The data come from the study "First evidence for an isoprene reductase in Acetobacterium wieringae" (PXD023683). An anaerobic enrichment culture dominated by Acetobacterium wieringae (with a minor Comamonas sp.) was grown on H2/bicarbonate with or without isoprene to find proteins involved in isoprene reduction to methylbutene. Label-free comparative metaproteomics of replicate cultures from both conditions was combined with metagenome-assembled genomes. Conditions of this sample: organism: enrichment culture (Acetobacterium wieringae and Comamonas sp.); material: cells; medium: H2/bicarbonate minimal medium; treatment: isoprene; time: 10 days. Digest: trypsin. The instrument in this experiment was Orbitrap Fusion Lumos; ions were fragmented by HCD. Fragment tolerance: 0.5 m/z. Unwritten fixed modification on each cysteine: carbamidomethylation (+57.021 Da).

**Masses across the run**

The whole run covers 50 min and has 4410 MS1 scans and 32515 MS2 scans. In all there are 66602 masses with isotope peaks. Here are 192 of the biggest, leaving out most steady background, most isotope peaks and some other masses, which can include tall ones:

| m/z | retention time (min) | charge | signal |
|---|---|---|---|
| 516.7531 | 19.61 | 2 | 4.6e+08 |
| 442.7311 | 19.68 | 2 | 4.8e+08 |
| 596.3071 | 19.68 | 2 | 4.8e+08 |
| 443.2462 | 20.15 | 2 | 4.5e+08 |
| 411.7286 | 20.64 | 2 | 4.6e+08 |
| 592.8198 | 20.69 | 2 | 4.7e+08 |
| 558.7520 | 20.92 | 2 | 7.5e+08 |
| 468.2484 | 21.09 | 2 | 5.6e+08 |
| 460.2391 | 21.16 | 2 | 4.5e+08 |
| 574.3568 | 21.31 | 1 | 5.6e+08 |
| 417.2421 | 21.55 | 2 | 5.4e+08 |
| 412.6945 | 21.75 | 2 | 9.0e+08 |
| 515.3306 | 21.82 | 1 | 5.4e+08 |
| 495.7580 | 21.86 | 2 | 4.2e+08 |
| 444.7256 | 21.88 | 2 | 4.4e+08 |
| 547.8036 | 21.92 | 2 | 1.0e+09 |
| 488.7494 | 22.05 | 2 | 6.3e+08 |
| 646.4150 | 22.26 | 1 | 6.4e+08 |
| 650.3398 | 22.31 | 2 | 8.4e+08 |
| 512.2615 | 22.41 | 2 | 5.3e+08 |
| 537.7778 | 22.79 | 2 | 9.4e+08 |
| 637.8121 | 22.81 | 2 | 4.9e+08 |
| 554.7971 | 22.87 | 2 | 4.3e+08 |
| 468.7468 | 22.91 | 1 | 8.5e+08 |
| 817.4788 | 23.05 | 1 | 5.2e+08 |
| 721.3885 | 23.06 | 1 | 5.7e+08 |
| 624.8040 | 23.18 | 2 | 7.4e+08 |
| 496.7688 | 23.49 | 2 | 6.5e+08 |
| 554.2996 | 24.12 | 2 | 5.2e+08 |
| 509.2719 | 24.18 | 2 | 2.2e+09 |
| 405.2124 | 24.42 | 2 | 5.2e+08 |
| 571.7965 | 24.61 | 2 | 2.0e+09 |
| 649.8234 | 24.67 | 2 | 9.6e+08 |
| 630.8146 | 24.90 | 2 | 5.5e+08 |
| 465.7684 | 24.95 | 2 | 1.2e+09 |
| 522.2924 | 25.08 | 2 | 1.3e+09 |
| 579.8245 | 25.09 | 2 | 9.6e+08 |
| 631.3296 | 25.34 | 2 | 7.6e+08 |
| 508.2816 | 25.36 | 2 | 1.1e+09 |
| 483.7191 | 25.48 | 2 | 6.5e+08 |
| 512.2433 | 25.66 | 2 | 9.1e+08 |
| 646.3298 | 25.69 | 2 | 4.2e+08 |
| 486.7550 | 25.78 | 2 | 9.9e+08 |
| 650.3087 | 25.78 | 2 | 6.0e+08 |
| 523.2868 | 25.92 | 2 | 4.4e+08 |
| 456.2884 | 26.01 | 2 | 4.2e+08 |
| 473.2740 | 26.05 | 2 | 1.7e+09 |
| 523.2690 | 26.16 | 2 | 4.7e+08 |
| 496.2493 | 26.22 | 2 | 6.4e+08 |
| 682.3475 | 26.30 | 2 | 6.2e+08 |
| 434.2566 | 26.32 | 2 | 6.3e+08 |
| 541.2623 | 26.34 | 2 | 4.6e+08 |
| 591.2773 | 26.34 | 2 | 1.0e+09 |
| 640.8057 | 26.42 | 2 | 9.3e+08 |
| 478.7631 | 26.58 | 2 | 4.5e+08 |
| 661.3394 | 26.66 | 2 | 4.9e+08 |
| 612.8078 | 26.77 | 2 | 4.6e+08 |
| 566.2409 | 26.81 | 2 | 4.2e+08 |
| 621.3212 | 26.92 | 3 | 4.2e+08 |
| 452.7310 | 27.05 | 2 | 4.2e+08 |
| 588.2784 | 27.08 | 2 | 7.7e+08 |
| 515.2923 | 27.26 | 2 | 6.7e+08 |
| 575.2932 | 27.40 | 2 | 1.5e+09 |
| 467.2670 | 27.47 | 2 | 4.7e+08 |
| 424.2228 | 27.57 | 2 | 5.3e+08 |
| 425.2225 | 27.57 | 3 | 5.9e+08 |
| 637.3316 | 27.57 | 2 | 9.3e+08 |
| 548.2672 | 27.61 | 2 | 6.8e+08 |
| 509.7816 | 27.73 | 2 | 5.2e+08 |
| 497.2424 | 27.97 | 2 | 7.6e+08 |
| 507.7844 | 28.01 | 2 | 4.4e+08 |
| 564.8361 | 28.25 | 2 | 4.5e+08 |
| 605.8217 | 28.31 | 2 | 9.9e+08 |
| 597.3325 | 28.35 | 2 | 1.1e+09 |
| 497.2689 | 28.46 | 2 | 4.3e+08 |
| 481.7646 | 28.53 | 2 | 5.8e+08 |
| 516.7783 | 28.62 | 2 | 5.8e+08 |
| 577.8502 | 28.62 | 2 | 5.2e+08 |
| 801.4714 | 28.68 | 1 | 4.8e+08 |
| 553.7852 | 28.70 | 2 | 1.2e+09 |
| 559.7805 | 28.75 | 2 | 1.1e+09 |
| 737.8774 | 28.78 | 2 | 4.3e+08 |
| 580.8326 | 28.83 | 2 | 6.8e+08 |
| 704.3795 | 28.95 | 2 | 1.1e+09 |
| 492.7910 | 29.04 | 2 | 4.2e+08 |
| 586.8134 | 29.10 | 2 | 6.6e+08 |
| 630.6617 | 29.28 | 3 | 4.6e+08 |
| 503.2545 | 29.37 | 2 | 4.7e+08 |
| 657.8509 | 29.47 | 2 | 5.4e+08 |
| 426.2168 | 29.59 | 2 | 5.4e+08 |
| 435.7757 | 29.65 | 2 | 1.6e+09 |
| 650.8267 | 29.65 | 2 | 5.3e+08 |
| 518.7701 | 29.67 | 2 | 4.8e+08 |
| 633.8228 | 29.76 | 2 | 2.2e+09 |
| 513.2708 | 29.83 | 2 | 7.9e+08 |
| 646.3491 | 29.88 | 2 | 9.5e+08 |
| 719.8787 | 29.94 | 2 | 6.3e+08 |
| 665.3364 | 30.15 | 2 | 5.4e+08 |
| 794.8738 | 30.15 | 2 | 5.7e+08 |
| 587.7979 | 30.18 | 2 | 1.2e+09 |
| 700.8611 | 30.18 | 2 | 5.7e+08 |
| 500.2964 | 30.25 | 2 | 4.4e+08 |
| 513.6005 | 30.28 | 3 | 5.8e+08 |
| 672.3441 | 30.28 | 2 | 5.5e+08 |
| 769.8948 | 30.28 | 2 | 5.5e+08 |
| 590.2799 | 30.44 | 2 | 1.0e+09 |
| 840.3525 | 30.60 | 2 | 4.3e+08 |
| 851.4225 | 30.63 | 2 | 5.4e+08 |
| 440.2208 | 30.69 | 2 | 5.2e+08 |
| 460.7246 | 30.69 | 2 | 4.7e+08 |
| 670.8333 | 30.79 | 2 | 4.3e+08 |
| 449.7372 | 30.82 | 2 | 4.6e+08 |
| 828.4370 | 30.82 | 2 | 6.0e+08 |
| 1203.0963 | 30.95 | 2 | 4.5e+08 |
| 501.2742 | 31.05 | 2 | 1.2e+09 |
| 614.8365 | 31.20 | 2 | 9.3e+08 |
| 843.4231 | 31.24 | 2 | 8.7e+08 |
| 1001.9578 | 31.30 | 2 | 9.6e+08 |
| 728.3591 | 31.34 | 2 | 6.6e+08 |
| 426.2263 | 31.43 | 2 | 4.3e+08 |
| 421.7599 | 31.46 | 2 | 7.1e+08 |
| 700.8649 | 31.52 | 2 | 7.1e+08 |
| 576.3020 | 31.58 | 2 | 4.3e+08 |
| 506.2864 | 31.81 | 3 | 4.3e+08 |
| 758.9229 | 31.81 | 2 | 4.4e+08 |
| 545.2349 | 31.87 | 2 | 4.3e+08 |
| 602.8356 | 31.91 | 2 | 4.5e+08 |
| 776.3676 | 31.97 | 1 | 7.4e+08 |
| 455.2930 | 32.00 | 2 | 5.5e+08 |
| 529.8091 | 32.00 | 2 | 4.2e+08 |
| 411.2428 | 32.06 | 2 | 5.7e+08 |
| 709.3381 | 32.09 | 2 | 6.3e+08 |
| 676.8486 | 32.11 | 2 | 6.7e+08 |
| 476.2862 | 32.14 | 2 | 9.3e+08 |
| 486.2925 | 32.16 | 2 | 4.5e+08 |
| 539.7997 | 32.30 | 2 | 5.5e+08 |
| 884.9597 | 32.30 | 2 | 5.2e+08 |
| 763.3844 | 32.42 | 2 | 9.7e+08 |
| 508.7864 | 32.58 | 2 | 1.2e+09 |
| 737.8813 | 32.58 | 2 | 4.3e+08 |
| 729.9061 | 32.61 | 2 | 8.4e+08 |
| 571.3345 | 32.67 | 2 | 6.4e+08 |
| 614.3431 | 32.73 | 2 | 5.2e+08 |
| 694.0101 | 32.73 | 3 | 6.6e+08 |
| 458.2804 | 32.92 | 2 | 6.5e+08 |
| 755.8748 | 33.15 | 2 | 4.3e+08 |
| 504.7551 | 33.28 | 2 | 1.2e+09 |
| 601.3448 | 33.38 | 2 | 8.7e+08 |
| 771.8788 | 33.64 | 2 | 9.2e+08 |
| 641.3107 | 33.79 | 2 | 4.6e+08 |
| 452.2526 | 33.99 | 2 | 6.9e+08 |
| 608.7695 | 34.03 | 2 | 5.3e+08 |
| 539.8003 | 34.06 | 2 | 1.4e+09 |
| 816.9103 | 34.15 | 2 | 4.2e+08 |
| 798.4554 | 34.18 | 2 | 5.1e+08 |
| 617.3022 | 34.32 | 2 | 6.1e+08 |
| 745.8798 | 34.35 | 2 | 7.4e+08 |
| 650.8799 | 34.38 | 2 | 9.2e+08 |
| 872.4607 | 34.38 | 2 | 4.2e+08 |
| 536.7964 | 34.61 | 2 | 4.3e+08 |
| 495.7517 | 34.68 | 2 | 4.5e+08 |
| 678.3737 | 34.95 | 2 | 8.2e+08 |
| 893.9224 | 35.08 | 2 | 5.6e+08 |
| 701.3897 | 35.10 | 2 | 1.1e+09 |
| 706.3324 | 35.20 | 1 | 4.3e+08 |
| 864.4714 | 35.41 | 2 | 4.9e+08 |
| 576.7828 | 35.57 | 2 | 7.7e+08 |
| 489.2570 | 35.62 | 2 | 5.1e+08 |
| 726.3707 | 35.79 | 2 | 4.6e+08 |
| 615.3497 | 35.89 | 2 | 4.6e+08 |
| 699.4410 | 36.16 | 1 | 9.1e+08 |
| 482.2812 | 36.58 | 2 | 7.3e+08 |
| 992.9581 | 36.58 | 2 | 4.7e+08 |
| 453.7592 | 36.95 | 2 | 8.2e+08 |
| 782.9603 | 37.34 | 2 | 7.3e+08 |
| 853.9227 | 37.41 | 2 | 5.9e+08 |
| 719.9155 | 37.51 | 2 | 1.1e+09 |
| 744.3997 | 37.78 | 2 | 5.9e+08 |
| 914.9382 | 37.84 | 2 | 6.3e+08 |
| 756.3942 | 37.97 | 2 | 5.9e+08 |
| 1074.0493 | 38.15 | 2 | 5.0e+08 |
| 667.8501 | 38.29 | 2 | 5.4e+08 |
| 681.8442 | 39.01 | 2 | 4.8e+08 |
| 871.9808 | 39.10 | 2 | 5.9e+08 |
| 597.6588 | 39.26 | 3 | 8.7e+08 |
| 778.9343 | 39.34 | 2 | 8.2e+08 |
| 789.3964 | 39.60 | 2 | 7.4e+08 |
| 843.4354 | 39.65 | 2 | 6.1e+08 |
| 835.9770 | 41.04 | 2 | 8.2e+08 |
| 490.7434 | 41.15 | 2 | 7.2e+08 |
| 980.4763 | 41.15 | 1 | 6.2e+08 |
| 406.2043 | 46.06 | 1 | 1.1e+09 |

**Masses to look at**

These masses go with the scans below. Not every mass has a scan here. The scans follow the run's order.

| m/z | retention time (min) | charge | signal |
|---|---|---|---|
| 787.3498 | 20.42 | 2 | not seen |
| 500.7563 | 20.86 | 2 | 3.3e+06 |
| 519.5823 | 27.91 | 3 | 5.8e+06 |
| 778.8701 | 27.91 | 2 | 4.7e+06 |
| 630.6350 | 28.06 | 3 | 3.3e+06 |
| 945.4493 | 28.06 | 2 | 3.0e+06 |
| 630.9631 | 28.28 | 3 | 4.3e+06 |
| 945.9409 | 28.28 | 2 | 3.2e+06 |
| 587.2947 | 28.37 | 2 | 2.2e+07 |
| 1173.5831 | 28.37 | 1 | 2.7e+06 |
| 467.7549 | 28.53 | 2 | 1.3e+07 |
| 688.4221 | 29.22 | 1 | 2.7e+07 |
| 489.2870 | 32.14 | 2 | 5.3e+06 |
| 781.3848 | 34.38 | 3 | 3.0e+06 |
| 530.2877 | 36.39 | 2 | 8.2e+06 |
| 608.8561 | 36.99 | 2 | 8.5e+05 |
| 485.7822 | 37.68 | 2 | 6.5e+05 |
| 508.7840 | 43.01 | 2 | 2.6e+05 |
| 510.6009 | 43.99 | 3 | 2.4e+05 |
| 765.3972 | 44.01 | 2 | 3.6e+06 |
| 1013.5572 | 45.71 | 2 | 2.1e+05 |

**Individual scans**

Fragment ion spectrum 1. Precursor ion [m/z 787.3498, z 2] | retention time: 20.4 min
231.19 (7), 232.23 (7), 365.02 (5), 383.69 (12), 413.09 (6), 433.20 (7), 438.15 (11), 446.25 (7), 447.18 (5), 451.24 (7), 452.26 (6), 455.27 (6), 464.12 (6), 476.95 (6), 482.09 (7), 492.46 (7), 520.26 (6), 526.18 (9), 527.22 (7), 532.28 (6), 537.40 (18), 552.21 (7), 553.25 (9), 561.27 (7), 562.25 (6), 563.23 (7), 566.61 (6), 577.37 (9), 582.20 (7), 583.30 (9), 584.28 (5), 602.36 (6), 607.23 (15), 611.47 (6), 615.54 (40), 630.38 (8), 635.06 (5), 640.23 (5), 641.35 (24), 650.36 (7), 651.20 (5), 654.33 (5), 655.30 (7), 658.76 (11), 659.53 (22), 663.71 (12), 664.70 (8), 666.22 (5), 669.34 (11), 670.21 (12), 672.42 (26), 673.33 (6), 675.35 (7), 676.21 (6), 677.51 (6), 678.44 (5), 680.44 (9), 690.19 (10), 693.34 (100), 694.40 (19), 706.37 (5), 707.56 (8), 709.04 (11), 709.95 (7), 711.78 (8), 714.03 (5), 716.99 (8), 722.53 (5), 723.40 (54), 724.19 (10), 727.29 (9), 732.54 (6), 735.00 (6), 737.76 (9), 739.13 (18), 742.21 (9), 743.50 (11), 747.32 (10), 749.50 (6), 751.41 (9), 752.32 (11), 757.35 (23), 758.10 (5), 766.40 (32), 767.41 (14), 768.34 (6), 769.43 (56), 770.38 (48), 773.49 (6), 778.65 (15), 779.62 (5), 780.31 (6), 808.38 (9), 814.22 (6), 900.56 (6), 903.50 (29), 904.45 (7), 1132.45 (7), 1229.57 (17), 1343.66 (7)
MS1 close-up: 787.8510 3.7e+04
Plausible peptides:
1) VMNPNDHPHGGGEGR, confident
Ions assigned:
231.19 → b2
232.23 → y2
383.69 → y8^2+
532.28 → y6
615.54 → y12^2+
654.33 → b6-NH3
669.34 → y7
672.42 → y13^2+
737.76 → y14^2+
766.40 → y8
767.41 → y8 13C
778.65 → parent-H2O^2+
808.38 → b7
903.50 → y9
904.45 → y9 13C
1132.45 → y11
1229.57 → y12
1343.66 → y13

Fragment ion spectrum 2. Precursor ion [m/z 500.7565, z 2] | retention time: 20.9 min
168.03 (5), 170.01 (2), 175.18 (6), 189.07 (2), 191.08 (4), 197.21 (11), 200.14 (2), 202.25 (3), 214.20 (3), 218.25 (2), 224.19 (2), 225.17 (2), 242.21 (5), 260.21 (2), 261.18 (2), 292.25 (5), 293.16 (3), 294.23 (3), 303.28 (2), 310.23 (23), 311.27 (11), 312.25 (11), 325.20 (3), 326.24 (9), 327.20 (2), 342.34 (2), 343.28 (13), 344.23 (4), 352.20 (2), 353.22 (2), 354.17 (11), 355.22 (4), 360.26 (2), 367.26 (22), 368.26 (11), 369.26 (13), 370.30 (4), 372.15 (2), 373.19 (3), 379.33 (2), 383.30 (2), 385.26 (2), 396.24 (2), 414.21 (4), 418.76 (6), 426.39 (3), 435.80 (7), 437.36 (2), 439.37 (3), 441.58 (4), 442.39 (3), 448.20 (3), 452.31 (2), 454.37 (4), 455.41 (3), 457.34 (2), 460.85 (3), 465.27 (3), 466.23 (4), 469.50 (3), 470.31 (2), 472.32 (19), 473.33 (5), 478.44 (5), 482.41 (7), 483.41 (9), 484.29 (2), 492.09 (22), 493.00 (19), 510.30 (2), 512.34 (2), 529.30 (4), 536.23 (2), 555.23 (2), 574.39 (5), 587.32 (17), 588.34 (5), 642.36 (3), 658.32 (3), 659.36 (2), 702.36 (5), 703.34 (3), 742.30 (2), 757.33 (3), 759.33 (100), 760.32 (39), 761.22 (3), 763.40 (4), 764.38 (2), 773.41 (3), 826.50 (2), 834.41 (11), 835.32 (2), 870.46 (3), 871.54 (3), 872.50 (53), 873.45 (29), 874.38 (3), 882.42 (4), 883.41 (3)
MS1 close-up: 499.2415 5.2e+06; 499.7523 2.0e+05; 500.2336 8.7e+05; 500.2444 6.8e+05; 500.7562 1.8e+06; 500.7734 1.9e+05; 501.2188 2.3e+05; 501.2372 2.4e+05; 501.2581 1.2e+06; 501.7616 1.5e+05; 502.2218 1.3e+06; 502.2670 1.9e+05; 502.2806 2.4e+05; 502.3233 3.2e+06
Plausible peptides:
1) KIGDDEPAR, confident
Ions assigned:
175.18 → y1
214.20 → a2
224.19 → b2-H2O
225.17 → b2-NH3
242.21 → b2
325.20 → y3-H2O
326.24 → y3-NH3
343.28 → y3
396.24 → b4-H2O
414.21 → b4
472.32 → y4
473.33 → y4 13C
492.09 → parent-H2O^2+
512.34 → b5-NH3
529.30 → b5
587.32 → y5
588.34 → y5 13C
658.32 → b6
702.36 → y6
703.34 → y6 13C
759.33 → y7
760.32 → y7 13C
826.50 → b8
872.50 → y8
873.45 → y8 13C

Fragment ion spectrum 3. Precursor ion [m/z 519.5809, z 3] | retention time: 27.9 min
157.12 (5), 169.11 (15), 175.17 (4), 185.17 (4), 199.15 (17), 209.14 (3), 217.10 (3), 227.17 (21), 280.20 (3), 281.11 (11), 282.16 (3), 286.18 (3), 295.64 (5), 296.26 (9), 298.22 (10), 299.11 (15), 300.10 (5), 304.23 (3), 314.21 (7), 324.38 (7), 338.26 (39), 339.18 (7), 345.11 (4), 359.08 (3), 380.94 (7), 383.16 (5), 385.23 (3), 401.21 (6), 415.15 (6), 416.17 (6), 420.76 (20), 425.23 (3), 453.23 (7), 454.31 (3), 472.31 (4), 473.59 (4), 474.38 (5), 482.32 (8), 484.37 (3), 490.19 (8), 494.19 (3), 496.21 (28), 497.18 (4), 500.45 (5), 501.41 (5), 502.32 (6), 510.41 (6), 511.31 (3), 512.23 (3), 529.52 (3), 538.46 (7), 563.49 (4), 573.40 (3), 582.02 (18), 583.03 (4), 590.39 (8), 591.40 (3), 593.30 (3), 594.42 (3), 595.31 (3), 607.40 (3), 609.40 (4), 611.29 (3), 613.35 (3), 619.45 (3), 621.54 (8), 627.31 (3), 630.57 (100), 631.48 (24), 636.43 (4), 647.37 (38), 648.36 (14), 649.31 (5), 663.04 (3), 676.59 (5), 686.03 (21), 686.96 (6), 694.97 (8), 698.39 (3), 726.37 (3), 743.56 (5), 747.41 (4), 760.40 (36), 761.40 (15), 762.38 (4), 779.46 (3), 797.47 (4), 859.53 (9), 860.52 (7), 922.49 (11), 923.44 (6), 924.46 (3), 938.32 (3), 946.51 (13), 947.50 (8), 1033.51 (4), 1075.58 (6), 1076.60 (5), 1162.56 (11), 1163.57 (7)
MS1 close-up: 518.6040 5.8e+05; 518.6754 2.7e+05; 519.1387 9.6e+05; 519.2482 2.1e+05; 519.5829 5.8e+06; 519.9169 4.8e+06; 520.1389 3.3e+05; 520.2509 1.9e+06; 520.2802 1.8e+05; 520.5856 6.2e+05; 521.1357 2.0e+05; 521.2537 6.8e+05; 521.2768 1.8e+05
Plausible peptides:
1) APEPSESVLGHDYR, confident
Ions assigned:
169.11 → b2
175.17 → y1
227.17 → y3^2+
280.20 → b3-H2O
298.22 → b3
338.26 → y2
420.76 → y11^3+
453.23 → y3
482.32 → b5
496.21 → y13^3+
538.46 → y9^2+
582.02 → y10^2+
590.39 → y4
591.40 → y4 13C
593.30 → b6-H2O
611.29 → b6
621.54 → y11-H2O^2+
630.57 → y11^2+
647.37 → y5
648.36 → y5 13C
686.03 → y12-H2O^2+
694.97 → y12^2+
698.39 → b7
760.40 → y6
761.40 → y6 13C
779.46 → b8-H2O
797.47 → b8
859.53 → y7
946.51 → y8
947.50 → y8 13C
1075.58 → y9
1076.60 → y9 13C
1162.56 → y10
1163.57 → y10 13C

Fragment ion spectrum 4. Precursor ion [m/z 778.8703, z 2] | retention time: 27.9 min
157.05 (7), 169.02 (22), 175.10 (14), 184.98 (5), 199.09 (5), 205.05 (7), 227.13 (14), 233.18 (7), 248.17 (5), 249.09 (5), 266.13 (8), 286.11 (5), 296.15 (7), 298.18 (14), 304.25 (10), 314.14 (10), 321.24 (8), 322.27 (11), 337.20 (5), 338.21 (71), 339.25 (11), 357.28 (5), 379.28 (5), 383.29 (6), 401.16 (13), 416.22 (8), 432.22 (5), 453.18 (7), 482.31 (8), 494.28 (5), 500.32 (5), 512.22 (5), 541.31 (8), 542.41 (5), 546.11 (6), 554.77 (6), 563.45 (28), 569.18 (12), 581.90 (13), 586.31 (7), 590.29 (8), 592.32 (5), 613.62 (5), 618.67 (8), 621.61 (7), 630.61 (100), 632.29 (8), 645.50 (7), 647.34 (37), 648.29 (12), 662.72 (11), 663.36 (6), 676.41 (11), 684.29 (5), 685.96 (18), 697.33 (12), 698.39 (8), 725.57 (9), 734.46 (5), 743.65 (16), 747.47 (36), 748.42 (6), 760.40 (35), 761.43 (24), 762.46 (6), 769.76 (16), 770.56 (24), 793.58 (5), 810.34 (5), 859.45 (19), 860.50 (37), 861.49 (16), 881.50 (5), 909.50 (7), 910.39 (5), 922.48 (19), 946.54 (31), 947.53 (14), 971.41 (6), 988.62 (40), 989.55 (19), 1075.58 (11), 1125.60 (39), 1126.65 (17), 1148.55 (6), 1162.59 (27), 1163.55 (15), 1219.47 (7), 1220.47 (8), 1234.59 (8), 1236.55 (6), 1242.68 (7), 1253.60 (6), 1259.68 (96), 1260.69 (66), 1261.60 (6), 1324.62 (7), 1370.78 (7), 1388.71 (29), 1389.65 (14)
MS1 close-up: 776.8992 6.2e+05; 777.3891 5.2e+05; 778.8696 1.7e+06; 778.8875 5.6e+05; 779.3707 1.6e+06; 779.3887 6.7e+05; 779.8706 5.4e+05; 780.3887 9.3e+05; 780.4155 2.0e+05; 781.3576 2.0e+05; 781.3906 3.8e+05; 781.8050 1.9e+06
The same neutral mass as scan 3, in a different charge state and at about the same time. Recurring here: scan 3's y5, y6, y7, y8, y9, y10, y10^2+ and y11^2+.
Plausible peptides:
1) APEPSESVLGHDYR, confident
Ions assigned:
157.05 → y1-H2O
169.02 → b2
175.10 → y1
298.18 → b3
321.24 → y2-NH3
338.21 → y2
453.18 → y3
482.31 → b5
581.90 → y10^2+
590.29 → y4
630.61 → y11^2+
647.34 → y5
648.29 → y5 13C
685.96 → y12-H2O^2+
743.65 → y13^2+
760.40 → y6
769.76 → parent-H2O^2+
859.45 → y7
946.54 → y8
947.53 → y8 13C
1075.58 → y9
1162.59 → y10
1163.55 → y10 13C
1219.47 → b12
1242.68 → y11-NH3
1259.68 → y11
1260.69 → y11 13C
1388.71 → y12
1389.65 → y12 13C

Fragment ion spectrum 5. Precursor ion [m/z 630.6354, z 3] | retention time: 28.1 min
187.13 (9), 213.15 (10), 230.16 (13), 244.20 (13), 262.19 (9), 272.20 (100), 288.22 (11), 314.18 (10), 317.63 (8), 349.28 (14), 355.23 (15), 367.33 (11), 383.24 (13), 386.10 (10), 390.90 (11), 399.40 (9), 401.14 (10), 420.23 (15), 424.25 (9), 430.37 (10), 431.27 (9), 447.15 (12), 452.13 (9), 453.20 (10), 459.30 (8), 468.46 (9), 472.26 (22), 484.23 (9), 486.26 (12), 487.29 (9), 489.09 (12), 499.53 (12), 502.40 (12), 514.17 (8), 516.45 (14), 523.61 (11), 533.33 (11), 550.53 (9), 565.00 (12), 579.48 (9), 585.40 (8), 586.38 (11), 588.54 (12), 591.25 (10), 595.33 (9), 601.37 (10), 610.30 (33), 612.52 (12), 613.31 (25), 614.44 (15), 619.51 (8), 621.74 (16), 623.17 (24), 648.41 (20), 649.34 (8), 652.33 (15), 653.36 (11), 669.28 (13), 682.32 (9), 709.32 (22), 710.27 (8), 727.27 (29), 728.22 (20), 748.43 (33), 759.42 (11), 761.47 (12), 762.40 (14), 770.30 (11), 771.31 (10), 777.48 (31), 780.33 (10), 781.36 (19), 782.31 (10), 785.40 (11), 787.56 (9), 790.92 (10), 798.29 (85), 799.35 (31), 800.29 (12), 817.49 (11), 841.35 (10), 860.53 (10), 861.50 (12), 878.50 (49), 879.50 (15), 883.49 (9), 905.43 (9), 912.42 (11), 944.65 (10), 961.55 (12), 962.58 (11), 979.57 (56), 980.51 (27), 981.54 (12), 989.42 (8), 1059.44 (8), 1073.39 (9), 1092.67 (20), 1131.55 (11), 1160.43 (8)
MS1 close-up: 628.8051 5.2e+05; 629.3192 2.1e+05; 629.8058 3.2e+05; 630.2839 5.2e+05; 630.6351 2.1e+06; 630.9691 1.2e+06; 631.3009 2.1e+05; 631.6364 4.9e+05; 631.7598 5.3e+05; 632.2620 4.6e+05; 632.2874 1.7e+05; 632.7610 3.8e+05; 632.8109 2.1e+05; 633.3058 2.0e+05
Plausible peptides:
1) EHGTMNGAITTEDIATTK, confident
Ions assigned:
213.15 → b4^2+
230.16 → y2-H2O
349.28 → y3
420.23 → y4
533.33 → y5
621.74 → b12^2+
648.41 → y6
649.34 → y6 13C
652.33 → b6-H2O
709.32 → b7-H2O
759.42 → y7-H2O
777.48 → y7
780.33 → b8-H2O
781.36 → b8-NH3
782.31 → b8-NH3 13C
798.29 → b8
799.35 → b8 13C
861.50 → y8-NH3
878.50 → y8
879.50 → y8 13C
979.57 → y9
980.51 → y9 13C
1092.67 → y10

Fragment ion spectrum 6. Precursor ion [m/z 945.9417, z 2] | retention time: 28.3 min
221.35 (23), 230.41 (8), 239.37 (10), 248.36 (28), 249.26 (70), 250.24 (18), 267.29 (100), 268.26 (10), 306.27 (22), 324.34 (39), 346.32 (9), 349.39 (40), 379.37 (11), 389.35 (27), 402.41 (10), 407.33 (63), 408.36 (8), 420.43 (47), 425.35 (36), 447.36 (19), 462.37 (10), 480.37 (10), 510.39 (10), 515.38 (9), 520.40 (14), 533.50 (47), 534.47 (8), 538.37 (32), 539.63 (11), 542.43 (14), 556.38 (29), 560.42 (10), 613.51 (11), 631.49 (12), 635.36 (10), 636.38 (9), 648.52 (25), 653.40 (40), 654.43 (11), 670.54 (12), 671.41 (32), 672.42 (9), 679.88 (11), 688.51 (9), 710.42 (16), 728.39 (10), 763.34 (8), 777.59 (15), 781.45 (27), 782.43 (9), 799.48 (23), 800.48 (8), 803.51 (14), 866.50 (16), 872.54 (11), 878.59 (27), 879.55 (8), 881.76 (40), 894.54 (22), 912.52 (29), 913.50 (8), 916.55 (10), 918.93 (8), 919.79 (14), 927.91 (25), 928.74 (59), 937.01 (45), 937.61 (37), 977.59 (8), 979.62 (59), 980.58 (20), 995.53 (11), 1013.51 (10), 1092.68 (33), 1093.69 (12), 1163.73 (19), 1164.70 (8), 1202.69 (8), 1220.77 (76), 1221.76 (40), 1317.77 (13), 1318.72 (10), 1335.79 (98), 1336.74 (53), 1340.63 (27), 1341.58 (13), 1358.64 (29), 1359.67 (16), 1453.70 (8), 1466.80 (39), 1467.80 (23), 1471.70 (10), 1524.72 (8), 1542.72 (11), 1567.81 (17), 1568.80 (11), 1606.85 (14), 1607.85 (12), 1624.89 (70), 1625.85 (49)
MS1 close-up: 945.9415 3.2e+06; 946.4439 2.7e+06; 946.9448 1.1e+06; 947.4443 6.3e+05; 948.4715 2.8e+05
Compared with scan 5, the neutral mass is about 0.98 Da heavier. Recurring here: scan 5's y3, y4, y5, y6, y7, y8, y9 and y10.
Plausible peptides:
1) EHGTMN(deam)GAITTEDIATTK, confident
Ions assigned:
230.41 → y2-H2O
248.36 → y2
249.26 → b2-H2O
267.29 → b2
306.27 → b3-H2O
324.34 → b3
349.39 → y3
402.41 → y4-H2O
407.33 → b4-H2O
408.36 → b4-H2O 13C
420.43 → y4
425.35 → b4
533.50 → y5
534.47 → y5 13C
538.37 → b5-H2O
556.38 → b5
631.49 → y6-NH3
648.52 → y6
653.40 → b6-H2O
671.41 → b6
672.42 → b6 13C
710.42 → b7-H2O
728.39 → b7
777.59 → y7
781.45 → b8-H2O
799.48 → b8
800.48 → b8 13C
878.59 → y8
879.55 → y8 13C
881.76 → y17^2+
894.54 → b9-H2O
912.52 → b9
913.50 → b9 13C
937.01 → parent-H2O^2+
979.62 → y9
980.58 → y9 13C
995.53 → b10-H2O
1013.51 → b10
1092.68 → y10
1093.69 → y10 13C
1163.73 → y11
1164.70 → y11 13C
1220.77 → y12
1221.76 → y12 13C
1317.77 → y13-H2O
1318.72 → y13-H2O 13C
1335.79 → y13
1336.74 → y13 13C
1340.63 → b13-H2O
1341.58 → b13-H2O 13C
1358.64 → b13
1359.67 → b13 13C
1453.70 → b14-H2O
1466.80 → y14
1467.80 → y14 13C
1471.70 → b14
1524.72 → b15-H2O
1542.72 → b15
1567.81 → y15
1568.80 → y15 13C
1624.89 → y16
1625.85 → y16 13C

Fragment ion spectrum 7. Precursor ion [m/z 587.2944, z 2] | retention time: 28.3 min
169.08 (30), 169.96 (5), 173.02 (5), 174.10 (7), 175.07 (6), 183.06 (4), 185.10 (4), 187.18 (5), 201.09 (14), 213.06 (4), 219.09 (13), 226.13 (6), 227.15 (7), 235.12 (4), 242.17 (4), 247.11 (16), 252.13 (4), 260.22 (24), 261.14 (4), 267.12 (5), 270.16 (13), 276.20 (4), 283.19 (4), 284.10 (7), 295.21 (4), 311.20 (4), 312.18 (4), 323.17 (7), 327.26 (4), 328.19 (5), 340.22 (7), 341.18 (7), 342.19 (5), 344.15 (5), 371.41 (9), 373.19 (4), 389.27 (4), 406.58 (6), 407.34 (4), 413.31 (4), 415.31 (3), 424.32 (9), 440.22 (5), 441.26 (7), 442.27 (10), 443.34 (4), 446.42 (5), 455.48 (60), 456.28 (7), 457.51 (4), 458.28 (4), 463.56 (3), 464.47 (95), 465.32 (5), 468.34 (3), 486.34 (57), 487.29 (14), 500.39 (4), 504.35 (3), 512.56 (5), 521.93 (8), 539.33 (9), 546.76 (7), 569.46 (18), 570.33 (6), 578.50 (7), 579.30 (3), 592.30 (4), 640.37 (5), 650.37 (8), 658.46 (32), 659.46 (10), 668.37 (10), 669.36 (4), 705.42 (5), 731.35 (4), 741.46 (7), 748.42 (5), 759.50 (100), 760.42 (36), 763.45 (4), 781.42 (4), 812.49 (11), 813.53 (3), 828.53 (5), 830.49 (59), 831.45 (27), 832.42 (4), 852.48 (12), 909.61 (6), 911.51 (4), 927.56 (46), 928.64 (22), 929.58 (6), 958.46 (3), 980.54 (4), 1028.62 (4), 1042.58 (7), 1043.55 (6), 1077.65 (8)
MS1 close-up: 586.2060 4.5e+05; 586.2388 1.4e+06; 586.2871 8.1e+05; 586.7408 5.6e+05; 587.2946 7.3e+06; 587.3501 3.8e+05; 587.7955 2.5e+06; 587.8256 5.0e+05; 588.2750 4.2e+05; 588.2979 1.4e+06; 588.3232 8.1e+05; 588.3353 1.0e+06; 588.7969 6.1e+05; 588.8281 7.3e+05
Plausible peptides:
1) MDPATATPELK, confident
Ions assigned:
219.09 → a2
247.11 → b2
260.22 → y2
344.15 → b3
371.41 → y7-H2O^2+ or y3-H2O
389.27 → y3
455.48 → y9-H2O^2+
464.47 → y9^2+
468.34 → y4-H2O
486.34 → y4
487.29 → y4 13C
521.93 → y10^2+
640.37 → y6-H2O
658.46 → y6
659.46 → y6 13C
741.46 → y7-H2O
759.50 → y7
760.42 → y7 13C
812.49 → y8-H2O
830.49 → y8
831.45 → y8 13C
909.61 → y9-H2O
927.56 → y9
928.64 → y9 13C
1042.58 → y10

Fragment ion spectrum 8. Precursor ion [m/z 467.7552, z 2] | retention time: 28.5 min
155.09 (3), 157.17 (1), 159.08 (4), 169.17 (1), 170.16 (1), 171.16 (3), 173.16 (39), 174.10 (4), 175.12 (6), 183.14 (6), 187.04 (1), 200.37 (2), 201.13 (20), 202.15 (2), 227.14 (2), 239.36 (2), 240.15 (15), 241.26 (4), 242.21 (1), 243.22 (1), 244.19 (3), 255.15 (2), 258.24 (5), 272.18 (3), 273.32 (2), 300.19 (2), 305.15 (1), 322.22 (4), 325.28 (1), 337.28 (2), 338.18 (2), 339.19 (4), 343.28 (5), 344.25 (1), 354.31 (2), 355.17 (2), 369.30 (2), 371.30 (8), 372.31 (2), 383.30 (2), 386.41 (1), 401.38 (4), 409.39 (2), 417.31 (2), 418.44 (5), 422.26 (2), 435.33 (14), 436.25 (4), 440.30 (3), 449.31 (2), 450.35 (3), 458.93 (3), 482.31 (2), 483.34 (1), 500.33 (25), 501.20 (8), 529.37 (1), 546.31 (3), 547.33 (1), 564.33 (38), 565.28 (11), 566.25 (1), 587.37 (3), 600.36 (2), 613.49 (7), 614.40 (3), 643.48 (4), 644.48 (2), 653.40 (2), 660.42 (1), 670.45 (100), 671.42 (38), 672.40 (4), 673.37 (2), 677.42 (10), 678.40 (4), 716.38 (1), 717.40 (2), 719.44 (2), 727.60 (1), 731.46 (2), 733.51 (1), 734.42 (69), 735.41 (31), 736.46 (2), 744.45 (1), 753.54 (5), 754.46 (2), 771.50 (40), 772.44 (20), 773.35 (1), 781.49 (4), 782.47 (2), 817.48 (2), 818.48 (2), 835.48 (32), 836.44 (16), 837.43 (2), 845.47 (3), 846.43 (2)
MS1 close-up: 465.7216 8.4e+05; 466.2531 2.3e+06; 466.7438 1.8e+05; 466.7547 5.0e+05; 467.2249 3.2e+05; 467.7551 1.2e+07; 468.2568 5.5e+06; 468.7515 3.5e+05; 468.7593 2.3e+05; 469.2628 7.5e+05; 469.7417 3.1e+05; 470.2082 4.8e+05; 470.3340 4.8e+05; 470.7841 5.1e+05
Plausible peptides:
1) VTGIELM(ox)R, confident
Ions assigned:
173.16 → a2
175.12 → y1
183.14 → b2-H2O
201.13 → b2
240.15 → b3-H2O
258.24 → b3
322.22 → y2
343.28 → a4
371.30 → b4
372.31 → b4 13C
435.33 → y3
436.25 → y3 13C
482.31 → b5-H2O
500.33 → b5
501.20 → b5 13C
546.31 → y4-H2O
564.33 → y4
565.28 → y4 13C
613.49 → b6
614.40 → b6 13C
677.42 → y5
678.40 → y5 13C
734.42 → y6
735.41 → y6 13C
817.48 → y7-H2O
835.48 → y7
836.44 → y7 13C

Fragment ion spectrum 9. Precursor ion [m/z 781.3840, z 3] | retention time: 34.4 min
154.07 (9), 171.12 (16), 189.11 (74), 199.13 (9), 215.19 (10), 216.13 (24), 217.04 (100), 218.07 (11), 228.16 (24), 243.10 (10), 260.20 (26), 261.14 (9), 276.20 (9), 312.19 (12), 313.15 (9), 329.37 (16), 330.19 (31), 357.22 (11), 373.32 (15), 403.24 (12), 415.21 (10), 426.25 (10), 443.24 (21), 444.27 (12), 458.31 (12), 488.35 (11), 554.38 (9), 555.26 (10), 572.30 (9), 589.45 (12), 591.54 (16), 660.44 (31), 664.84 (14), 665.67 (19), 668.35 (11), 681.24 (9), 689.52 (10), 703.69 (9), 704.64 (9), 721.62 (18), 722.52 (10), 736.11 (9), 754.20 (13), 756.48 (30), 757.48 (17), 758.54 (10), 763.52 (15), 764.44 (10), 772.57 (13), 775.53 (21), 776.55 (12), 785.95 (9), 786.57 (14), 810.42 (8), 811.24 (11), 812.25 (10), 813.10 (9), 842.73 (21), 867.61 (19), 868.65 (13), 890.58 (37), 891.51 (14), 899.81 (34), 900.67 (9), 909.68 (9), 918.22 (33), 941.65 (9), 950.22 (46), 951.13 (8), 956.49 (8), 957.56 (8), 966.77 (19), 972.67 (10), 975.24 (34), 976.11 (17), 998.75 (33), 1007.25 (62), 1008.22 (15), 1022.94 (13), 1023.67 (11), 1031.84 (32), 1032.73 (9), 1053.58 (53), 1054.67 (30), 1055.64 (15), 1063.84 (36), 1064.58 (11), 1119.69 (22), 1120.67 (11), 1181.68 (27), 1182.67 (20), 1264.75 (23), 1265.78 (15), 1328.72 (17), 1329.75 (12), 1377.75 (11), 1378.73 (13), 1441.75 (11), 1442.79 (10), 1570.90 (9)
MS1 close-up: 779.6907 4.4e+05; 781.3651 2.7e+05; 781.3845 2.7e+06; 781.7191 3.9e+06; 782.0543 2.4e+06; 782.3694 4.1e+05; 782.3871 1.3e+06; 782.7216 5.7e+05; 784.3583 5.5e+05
Plausible peptides:
1) SELNTNLEIM(ox)KYDDATDIIK, confident
Ions assigned:
189.11 → a2
199.13 → b2-H2O
217.04 → b2
260.20 → y2
312.19 → b3-H2O
330.19 → b3
373.32 → y3
426.25 → b4-H2O
488.35 → y4
572.30 → b10-H2O^2+ or y5-NH3
589.45 → y5
591.54 → y10^2+
660.44 → y6
664.84 → y11^2+
721.62 → y12^2+
772.57 → b7
785.95 → y13^2+
842.73 → y14^2+
890.58 → y8
891.51 → y8 13C
899.81 → y15^2+
950.22 → y16^2+
1007.25 → y17^2+
1053.58 → y9
1054.67 → y9 13C
1063.84 → y18^2+
1181.68 → y10
1182.67 → y10 13C
1328.72 → y11
1329.75 → y11 13C
1441.75 → y12
1442.79 → y12 13C
1570.90 → y13

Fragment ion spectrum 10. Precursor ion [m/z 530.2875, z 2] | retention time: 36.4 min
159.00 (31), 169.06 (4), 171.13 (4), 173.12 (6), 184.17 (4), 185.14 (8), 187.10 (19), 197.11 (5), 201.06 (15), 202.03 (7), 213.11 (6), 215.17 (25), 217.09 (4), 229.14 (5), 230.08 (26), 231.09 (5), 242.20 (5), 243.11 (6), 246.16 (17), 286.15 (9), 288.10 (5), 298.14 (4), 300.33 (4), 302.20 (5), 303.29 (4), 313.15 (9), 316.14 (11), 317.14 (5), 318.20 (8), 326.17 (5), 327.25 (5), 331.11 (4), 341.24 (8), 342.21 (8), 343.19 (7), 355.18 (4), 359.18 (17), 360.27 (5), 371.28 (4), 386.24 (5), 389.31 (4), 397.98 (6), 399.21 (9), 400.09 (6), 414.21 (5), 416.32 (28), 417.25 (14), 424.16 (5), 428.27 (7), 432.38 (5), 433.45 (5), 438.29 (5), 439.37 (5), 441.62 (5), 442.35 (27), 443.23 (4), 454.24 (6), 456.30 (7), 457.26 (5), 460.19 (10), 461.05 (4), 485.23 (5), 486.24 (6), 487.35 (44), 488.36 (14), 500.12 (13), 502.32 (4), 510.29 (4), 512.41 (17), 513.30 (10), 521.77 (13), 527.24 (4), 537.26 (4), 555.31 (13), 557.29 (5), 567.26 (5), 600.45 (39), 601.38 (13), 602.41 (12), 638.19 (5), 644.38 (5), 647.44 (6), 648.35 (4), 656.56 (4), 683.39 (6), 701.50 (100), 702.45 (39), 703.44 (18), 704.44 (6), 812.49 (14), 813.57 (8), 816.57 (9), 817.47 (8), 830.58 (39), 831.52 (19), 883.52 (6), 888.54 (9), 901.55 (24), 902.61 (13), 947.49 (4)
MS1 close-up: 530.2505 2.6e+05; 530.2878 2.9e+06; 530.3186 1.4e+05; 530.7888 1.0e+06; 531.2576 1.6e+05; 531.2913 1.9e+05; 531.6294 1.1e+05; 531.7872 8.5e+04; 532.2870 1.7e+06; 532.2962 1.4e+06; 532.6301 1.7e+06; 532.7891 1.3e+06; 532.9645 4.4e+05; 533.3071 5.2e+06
Plausible peptides:
1) (carb)-DAETLAGIVK, probable
Ions assigned:
159.00 → b1
229.14 → y2-NH3
230.08 → b2
246.16 → y2
331.11 → a3
359.18 → b3
360.27 → b3 13C
416.32 → y4
460.19 → b4
461.05 → b4 13C
487.35 → y5
488.36 → y5 13C
555.31 → b5-H2O
600.45 → y6
601.38 → y6 13C
644.38 → b6
701.50 → y7
702.45 → y7 13C
812.49 → y8-H2O
830.58 → y8
831.52 → y8 13C
883.52 → y9-H2O
901.55 → y9
902.61 → y9 13C

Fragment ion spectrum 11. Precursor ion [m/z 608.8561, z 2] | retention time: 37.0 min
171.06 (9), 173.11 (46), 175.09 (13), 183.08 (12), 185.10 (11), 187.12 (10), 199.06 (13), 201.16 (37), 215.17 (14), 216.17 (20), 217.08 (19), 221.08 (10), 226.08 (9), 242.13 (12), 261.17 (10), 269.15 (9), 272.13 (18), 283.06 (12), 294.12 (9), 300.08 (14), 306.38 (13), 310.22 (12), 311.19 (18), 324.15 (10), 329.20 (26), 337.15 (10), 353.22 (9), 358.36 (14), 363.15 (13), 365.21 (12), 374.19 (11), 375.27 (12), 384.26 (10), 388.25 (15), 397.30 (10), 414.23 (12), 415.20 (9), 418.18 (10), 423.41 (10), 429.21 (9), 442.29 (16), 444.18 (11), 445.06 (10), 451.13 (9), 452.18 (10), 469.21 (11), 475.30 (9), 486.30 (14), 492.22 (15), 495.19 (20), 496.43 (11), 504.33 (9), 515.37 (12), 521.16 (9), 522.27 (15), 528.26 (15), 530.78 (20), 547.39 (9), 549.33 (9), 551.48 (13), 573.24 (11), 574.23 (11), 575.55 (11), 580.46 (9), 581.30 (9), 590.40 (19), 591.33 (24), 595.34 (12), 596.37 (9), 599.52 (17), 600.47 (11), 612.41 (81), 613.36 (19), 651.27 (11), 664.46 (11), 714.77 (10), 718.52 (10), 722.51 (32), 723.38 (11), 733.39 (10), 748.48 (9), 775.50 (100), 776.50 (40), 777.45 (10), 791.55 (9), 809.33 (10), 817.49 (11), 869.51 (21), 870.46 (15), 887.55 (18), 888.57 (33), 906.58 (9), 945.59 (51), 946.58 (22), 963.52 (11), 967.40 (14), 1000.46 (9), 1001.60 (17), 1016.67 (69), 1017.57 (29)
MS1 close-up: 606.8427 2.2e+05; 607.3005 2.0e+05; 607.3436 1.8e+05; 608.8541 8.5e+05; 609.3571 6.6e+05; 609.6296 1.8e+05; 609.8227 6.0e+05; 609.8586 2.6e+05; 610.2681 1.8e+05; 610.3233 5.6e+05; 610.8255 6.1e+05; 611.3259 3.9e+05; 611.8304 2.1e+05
Plausible peptides:
1) SLAGIYPLINR, confident
Ions assigned:
173.11 → a2
175.09 → y1
183.08 → b2-H2O
201.16 → b2
272.13 → b3 or y2-NH3
311.19 → b4-H2O
329.20 → b4
384.26 → y3-H2O
442.29 → b5
515.37 → y4
612.41 → y5
613.36 → y5 13C
775.50 → y6
776.50 → y6 13C
888.57 → y7
945.59 → y8
946.58 → y8 13C
1016.67 → y9
1017.57 → y9 13C

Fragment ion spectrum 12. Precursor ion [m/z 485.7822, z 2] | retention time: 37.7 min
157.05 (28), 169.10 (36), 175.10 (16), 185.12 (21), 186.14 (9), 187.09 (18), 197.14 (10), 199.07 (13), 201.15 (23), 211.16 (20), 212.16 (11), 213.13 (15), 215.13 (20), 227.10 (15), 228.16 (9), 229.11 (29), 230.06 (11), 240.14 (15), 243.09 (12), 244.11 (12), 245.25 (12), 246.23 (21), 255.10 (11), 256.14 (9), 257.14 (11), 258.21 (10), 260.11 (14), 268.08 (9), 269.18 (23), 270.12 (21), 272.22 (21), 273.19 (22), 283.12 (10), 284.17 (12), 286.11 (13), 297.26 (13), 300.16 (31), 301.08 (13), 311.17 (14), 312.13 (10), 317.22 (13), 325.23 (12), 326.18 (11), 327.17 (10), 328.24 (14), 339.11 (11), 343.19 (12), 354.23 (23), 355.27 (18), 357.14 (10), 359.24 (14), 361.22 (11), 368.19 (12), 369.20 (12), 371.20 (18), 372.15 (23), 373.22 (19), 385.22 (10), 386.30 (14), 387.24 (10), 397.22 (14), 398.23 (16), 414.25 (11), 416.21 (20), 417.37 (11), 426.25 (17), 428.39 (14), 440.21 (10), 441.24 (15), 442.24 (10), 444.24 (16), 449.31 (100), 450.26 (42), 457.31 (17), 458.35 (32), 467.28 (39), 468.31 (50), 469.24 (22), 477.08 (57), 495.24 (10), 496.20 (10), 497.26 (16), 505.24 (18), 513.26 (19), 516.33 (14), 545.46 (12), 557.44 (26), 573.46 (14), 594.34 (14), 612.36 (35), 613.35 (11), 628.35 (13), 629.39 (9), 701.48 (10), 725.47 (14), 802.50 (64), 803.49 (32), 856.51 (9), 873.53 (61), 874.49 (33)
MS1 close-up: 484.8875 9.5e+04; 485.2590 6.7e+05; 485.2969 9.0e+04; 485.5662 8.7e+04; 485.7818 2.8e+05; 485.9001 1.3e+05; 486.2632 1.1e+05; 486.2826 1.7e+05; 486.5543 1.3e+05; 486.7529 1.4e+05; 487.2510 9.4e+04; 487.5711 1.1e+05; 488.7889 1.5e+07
Plausible peptides:
1) PATQDVIVK, confident
Ions assigned:
169.10 → b2
246.23 → y2
359.24 → y3
398.23 → b4
458.35 → y4
477.08 → parent-H2O^2+
495.24 → b5-H2O
513.26 → b5
573.46 → y5
594.34 → b6-H2O
612.36 → b6
613.35 → b6 13C
701.48 → y6
725.47 → b7
802.50 → y7
803.49 → y7 13C
856.51 → y8-NH3
873.53 → y8
874.49 → y8 13C

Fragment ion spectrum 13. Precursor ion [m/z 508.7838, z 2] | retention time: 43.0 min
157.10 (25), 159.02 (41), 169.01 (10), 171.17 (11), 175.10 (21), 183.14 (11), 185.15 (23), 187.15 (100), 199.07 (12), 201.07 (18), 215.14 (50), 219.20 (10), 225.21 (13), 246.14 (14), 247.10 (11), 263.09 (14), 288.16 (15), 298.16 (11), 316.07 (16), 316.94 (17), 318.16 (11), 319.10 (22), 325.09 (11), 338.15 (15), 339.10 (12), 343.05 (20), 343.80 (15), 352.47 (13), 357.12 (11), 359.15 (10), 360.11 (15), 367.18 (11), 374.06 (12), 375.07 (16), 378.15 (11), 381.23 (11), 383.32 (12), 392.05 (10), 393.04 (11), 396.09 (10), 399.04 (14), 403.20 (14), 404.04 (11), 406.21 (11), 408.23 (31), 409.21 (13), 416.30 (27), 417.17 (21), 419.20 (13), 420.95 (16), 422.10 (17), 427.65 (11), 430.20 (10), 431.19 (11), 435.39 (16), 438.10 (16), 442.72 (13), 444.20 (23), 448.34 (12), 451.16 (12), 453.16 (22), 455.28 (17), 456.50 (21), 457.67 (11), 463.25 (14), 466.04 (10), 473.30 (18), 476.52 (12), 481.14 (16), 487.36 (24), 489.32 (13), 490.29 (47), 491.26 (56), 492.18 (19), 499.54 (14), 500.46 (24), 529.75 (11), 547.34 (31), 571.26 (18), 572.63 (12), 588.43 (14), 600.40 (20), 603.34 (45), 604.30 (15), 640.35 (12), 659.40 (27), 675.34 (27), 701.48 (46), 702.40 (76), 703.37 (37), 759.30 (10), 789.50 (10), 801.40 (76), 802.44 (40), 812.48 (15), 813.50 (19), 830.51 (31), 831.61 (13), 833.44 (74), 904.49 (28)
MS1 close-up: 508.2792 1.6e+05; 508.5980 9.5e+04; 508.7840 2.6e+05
Compared with scan 10, this peptide measures about 43.01 Da lighter. The peaks in common include that scan's y2, y4, y5, y6, y7 and y8. Shifted by that mass: that scan's b2 to 187.15, b3 to 316.07, b4 to 417.17.
Plausible peptides:
1) DAETLAGIVK, confident
Ions assigned:
159.02 → a2
169.01 → b2-H2O
187.15 → b2
246.14 → y2
288.16 → a3
298.16 → b3-H2O
316.07 → b3
416.30 → y4
417.17 → b4
487.36 → y5
600.40 → y6
640.35 → b7-H2O
701.48 → y7
813.50 → y8-NH3
830.51 → y8
831.61 → y8 13C

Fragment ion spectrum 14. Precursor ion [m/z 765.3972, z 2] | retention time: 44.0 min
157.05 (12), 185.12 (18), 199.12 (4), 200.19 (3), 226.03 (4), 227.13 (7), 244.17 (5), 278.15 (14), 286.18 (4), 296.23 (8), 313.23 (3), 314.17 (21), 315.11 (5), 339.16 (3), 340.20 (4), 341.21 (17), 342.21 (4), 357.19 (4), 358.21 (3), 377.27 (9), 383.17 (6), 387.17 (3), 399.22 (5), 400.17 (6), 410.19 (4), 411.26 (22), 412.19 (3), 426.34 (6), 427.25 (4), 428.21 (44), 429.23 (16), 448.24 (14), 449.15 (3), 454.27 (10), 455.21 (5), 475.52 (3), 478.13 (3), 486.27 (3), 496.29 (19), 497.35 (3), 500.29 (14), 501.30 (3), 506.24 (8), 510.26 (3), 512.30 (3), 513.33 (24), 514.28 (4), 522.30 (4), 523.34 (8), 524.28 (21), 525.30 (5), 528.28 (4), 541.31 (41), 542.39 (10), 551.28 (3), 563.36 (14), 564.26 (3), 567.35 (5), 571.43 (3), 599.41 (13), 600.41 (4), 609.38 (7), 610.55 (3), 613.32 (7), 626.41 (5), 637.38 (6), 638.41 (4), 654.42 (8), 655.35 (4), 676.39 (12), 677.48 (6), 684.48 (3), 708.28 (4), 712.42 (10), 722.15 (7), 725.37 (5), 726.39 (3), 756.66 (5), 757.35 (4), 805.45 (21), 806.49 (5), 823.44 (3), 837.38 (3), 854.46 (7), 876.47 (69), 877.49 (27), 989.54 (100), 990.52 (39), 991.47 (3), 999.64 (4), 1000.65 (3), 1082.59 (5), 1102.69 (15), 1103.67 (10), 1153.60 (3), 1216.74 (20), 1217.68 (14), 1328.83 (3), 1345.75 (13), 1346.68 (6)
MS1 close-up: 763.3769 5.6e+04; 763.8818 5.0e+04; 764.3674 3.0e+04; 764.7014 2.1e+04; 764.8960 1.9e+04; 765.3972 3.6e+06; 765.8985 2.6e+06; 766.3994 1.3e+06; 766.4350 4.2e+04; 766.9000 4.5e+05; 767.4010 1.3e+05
Plausible peptides:
1) SPENIIAEIDAVMK, confident
Ions assigned:
157.05 → a2
185.12 → b2
278.15 → y2
286.18 → a3
296.23 → b3-H2O
314.17 → b3
377.27 → y3
400.17 → a4
410.19 → b4-H2O
411.26 → b4-NH3
412.19 → b4-NH3 13C
428.21 → b4
429.23 → b4 13C
448.24 → y4
449.15 → y4 13C
513.33 → a5
523.34 → b5-H2O
524.28 → b5-NH3
525.30 → b5-NH3 13C
541.31 → b5
542.39 → b5 13C
563.36 → y5
564.26 → y5 13C
626.41 → a6
637.38 → b6-NH3
654.42 → b6
655.35 → b6 13C
676.39 → y6
677.48 → y6 13C
725.37 → b7
726.39 → b7 13C
805.45 → y7
806.49 → y7 13C
837.38 → b8-NH3
854.46 → b8
876.47 → y8
877.49 → y8 13C
989.54 → y9
990.52 → y9 13C
1082.59 → b10
1102.69 → y10
1103.67 → y10 13C
1153.60 → b11
1216.74 → y11
1217.68 → y11 13C
1345.75 → y12
1346.68 → y12 13C

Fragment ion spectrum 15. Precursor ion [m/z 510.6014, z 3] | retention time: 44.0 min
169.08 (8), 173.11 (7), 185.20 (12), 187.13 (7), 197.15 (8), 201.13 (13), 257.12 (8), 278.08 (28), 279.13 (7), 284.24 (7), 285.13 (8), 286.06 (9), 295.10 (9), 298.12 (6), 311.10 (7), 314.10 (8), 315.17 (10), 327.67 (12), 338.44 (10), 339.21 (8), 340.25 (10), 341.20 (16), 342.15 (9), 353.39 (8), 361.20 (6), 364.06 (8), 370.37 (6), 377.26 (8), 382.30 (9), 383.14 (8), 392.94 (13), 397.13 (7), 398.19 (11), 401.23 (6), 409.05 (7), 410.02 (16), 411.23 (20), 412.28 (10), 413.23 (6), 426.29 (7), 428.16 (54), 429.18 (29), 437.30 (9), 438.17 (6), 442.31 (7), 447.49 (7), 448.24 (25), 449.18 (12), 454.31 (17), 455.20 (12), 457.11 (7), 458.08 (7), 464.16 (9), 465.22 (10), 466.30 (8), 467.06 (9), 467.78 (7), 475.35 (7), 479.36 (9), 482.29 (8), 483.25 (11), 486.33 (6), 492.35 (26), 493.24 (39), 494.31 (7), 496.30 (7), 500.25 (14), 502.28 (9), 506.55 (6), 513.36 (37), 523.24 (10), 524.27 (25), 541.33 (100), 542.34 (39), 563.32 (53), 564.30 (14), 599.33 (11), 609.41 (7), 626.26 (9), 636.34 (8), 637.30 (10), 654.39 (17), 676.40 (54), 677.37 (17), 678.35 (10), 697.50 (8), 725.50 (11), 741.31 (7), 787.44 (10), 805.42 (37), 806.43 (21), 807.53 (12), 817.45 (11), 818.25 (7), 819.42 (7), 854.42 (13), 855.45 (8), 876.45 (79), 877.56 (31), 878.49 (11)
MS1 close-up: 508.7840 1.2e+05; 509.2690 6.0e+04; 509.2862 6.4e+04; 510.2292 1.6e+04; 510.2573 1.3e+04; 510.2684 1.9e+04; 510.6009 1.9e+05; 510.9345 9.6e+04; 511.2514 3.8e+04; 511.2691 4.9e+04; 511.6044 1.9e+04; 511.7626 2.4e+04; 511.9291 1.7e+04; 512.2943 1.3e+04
Same neutral mass as scan 14, at another charge and at about the same time. Shared peaks include scan 14's b8, y2, y3, y4, y5, y6, y7 and y8.
Plausible peptides:
1) SPENIIAEIDAVMK, confident
Ions assigned:
185.20 → b2
278.08 → y2
314.10 → b3
377.26 → y3
428.16 → b4
448.24 → y4
523.24 → b5-H2O
524.27 → b5-NH3
541.33 → b5
542.34 → b5 13C
563.32 → y5
564.30 → y5 13C
636.34 → b6-H2O
637.30 → b6-NH3
654.39 → b6
676.40 → y6
677.37 → y6 13C
805.42 → y7
806.43 → y7 13C
854.42 → b8
855.45 → b8 13C
876.45 → y8
877.56 → y8 13C

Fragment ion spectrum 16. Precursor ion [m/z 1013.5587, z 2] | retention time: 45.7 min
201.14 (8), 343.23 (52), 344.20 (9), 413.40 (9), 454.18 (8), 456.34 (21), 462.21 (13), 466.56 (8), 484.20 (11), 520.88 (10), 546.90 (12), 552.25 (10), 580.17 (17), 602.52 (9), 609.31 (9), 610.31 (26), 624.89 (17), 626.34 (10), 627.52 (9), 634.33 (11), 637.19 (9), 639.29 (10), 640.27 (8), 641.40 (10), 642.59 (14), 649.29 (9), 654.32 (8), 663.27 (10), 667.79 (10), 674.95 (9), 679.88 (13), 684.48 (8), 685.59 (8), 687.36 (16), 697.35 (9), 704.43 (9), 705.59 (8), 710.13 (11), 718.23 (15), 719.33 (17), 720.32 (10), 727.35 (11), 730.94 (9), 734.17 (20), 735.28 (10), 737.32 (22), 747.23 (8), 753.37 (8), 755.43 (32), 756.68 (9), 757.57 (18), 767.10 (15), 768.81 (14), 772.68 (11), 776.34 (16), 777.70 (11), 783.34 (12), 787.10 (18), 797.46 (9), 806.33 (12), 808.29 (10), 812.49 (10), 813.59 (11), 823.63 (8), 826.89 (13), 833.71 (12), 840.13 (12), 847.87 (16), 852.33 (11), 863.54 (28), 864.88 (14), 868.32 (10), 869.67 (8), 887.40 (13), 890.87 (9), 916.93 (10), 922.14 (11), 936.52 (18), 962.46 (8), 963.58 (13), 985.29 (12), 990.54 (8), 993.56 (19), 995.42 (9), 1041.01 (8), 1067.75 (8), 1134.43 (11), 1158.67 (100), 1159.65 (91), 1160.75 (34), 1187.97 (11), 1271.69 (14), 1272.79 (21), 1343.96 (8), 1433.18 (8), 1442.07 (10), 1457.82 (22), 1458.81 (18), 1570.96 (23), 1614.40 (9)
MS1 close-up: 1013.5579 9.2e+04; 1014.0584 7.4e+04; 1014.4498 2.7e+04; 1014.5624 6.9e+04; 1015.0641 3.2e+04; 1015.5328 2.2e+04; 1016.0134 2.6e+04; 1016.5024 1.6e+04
Plausible peptides:
1) DLNILDALPVVSASGVDSLK, confident
Ions assigned:
201.14 → a2
343.23 → b3
456.34 → b4
462.21 → y4
684.48 → b6
727.35 → a7
755.43 → b7
776.34 → y8
863.54 → y9
962.46 → y10
1158.67 → y12
1159.65 → y12 13C
1271.69 → y13
1457.82 → y15
1458.81 → y15 13C
1570.96 → y16

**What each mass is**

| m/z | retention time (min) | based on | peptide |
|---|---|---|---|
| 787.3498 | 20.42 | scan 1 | VMNPNDHPHGGGEGR |
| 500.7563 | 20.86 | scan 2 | KIGDDEPAR |
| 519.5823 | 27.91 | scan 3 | APEPSESVLGHDYR |
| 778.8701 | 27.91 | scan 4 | APEPSESVLGHDYR |
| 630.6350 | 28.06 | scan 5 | EHGTMNGAITTEDIATTK |
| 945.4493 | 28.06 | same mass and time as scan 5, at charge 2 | EHGTMNGAITTEDIATTK |
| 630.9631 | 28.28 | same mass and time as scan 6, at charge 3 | EHGTMN(deam)GAITTEDIATTK |
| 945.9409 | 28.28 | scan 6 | EHGTMN(deam)GAITTEDIATTK |
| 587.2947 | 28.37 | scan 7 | MDPATATPELK |
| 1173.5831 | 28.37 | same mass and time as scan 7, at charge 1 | MDPATATPELK |
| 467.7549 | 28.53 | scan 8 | VTGIELM(ox)R |
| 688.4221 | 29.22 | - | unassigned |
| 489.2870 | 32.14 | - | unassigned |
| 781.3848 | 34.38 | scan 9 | SELNTNLEIM(ox)KYDDATDIIK |
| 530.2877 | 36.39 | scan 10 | (carb)-DAETLAGIVK |
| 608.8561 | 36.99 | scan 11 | SLAGIYPLINR |
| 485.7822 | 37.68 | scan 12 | PATQDVIVK |
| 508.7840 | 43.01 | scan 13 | DAETLAGIVK |
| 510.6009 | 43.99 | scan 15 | SPENIIAEIDAVMK |
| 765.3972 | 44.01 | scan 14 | SPENIIAEIDAVMK |
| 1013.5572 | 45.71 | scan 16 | DLNILDALPVVSASGVDSLK |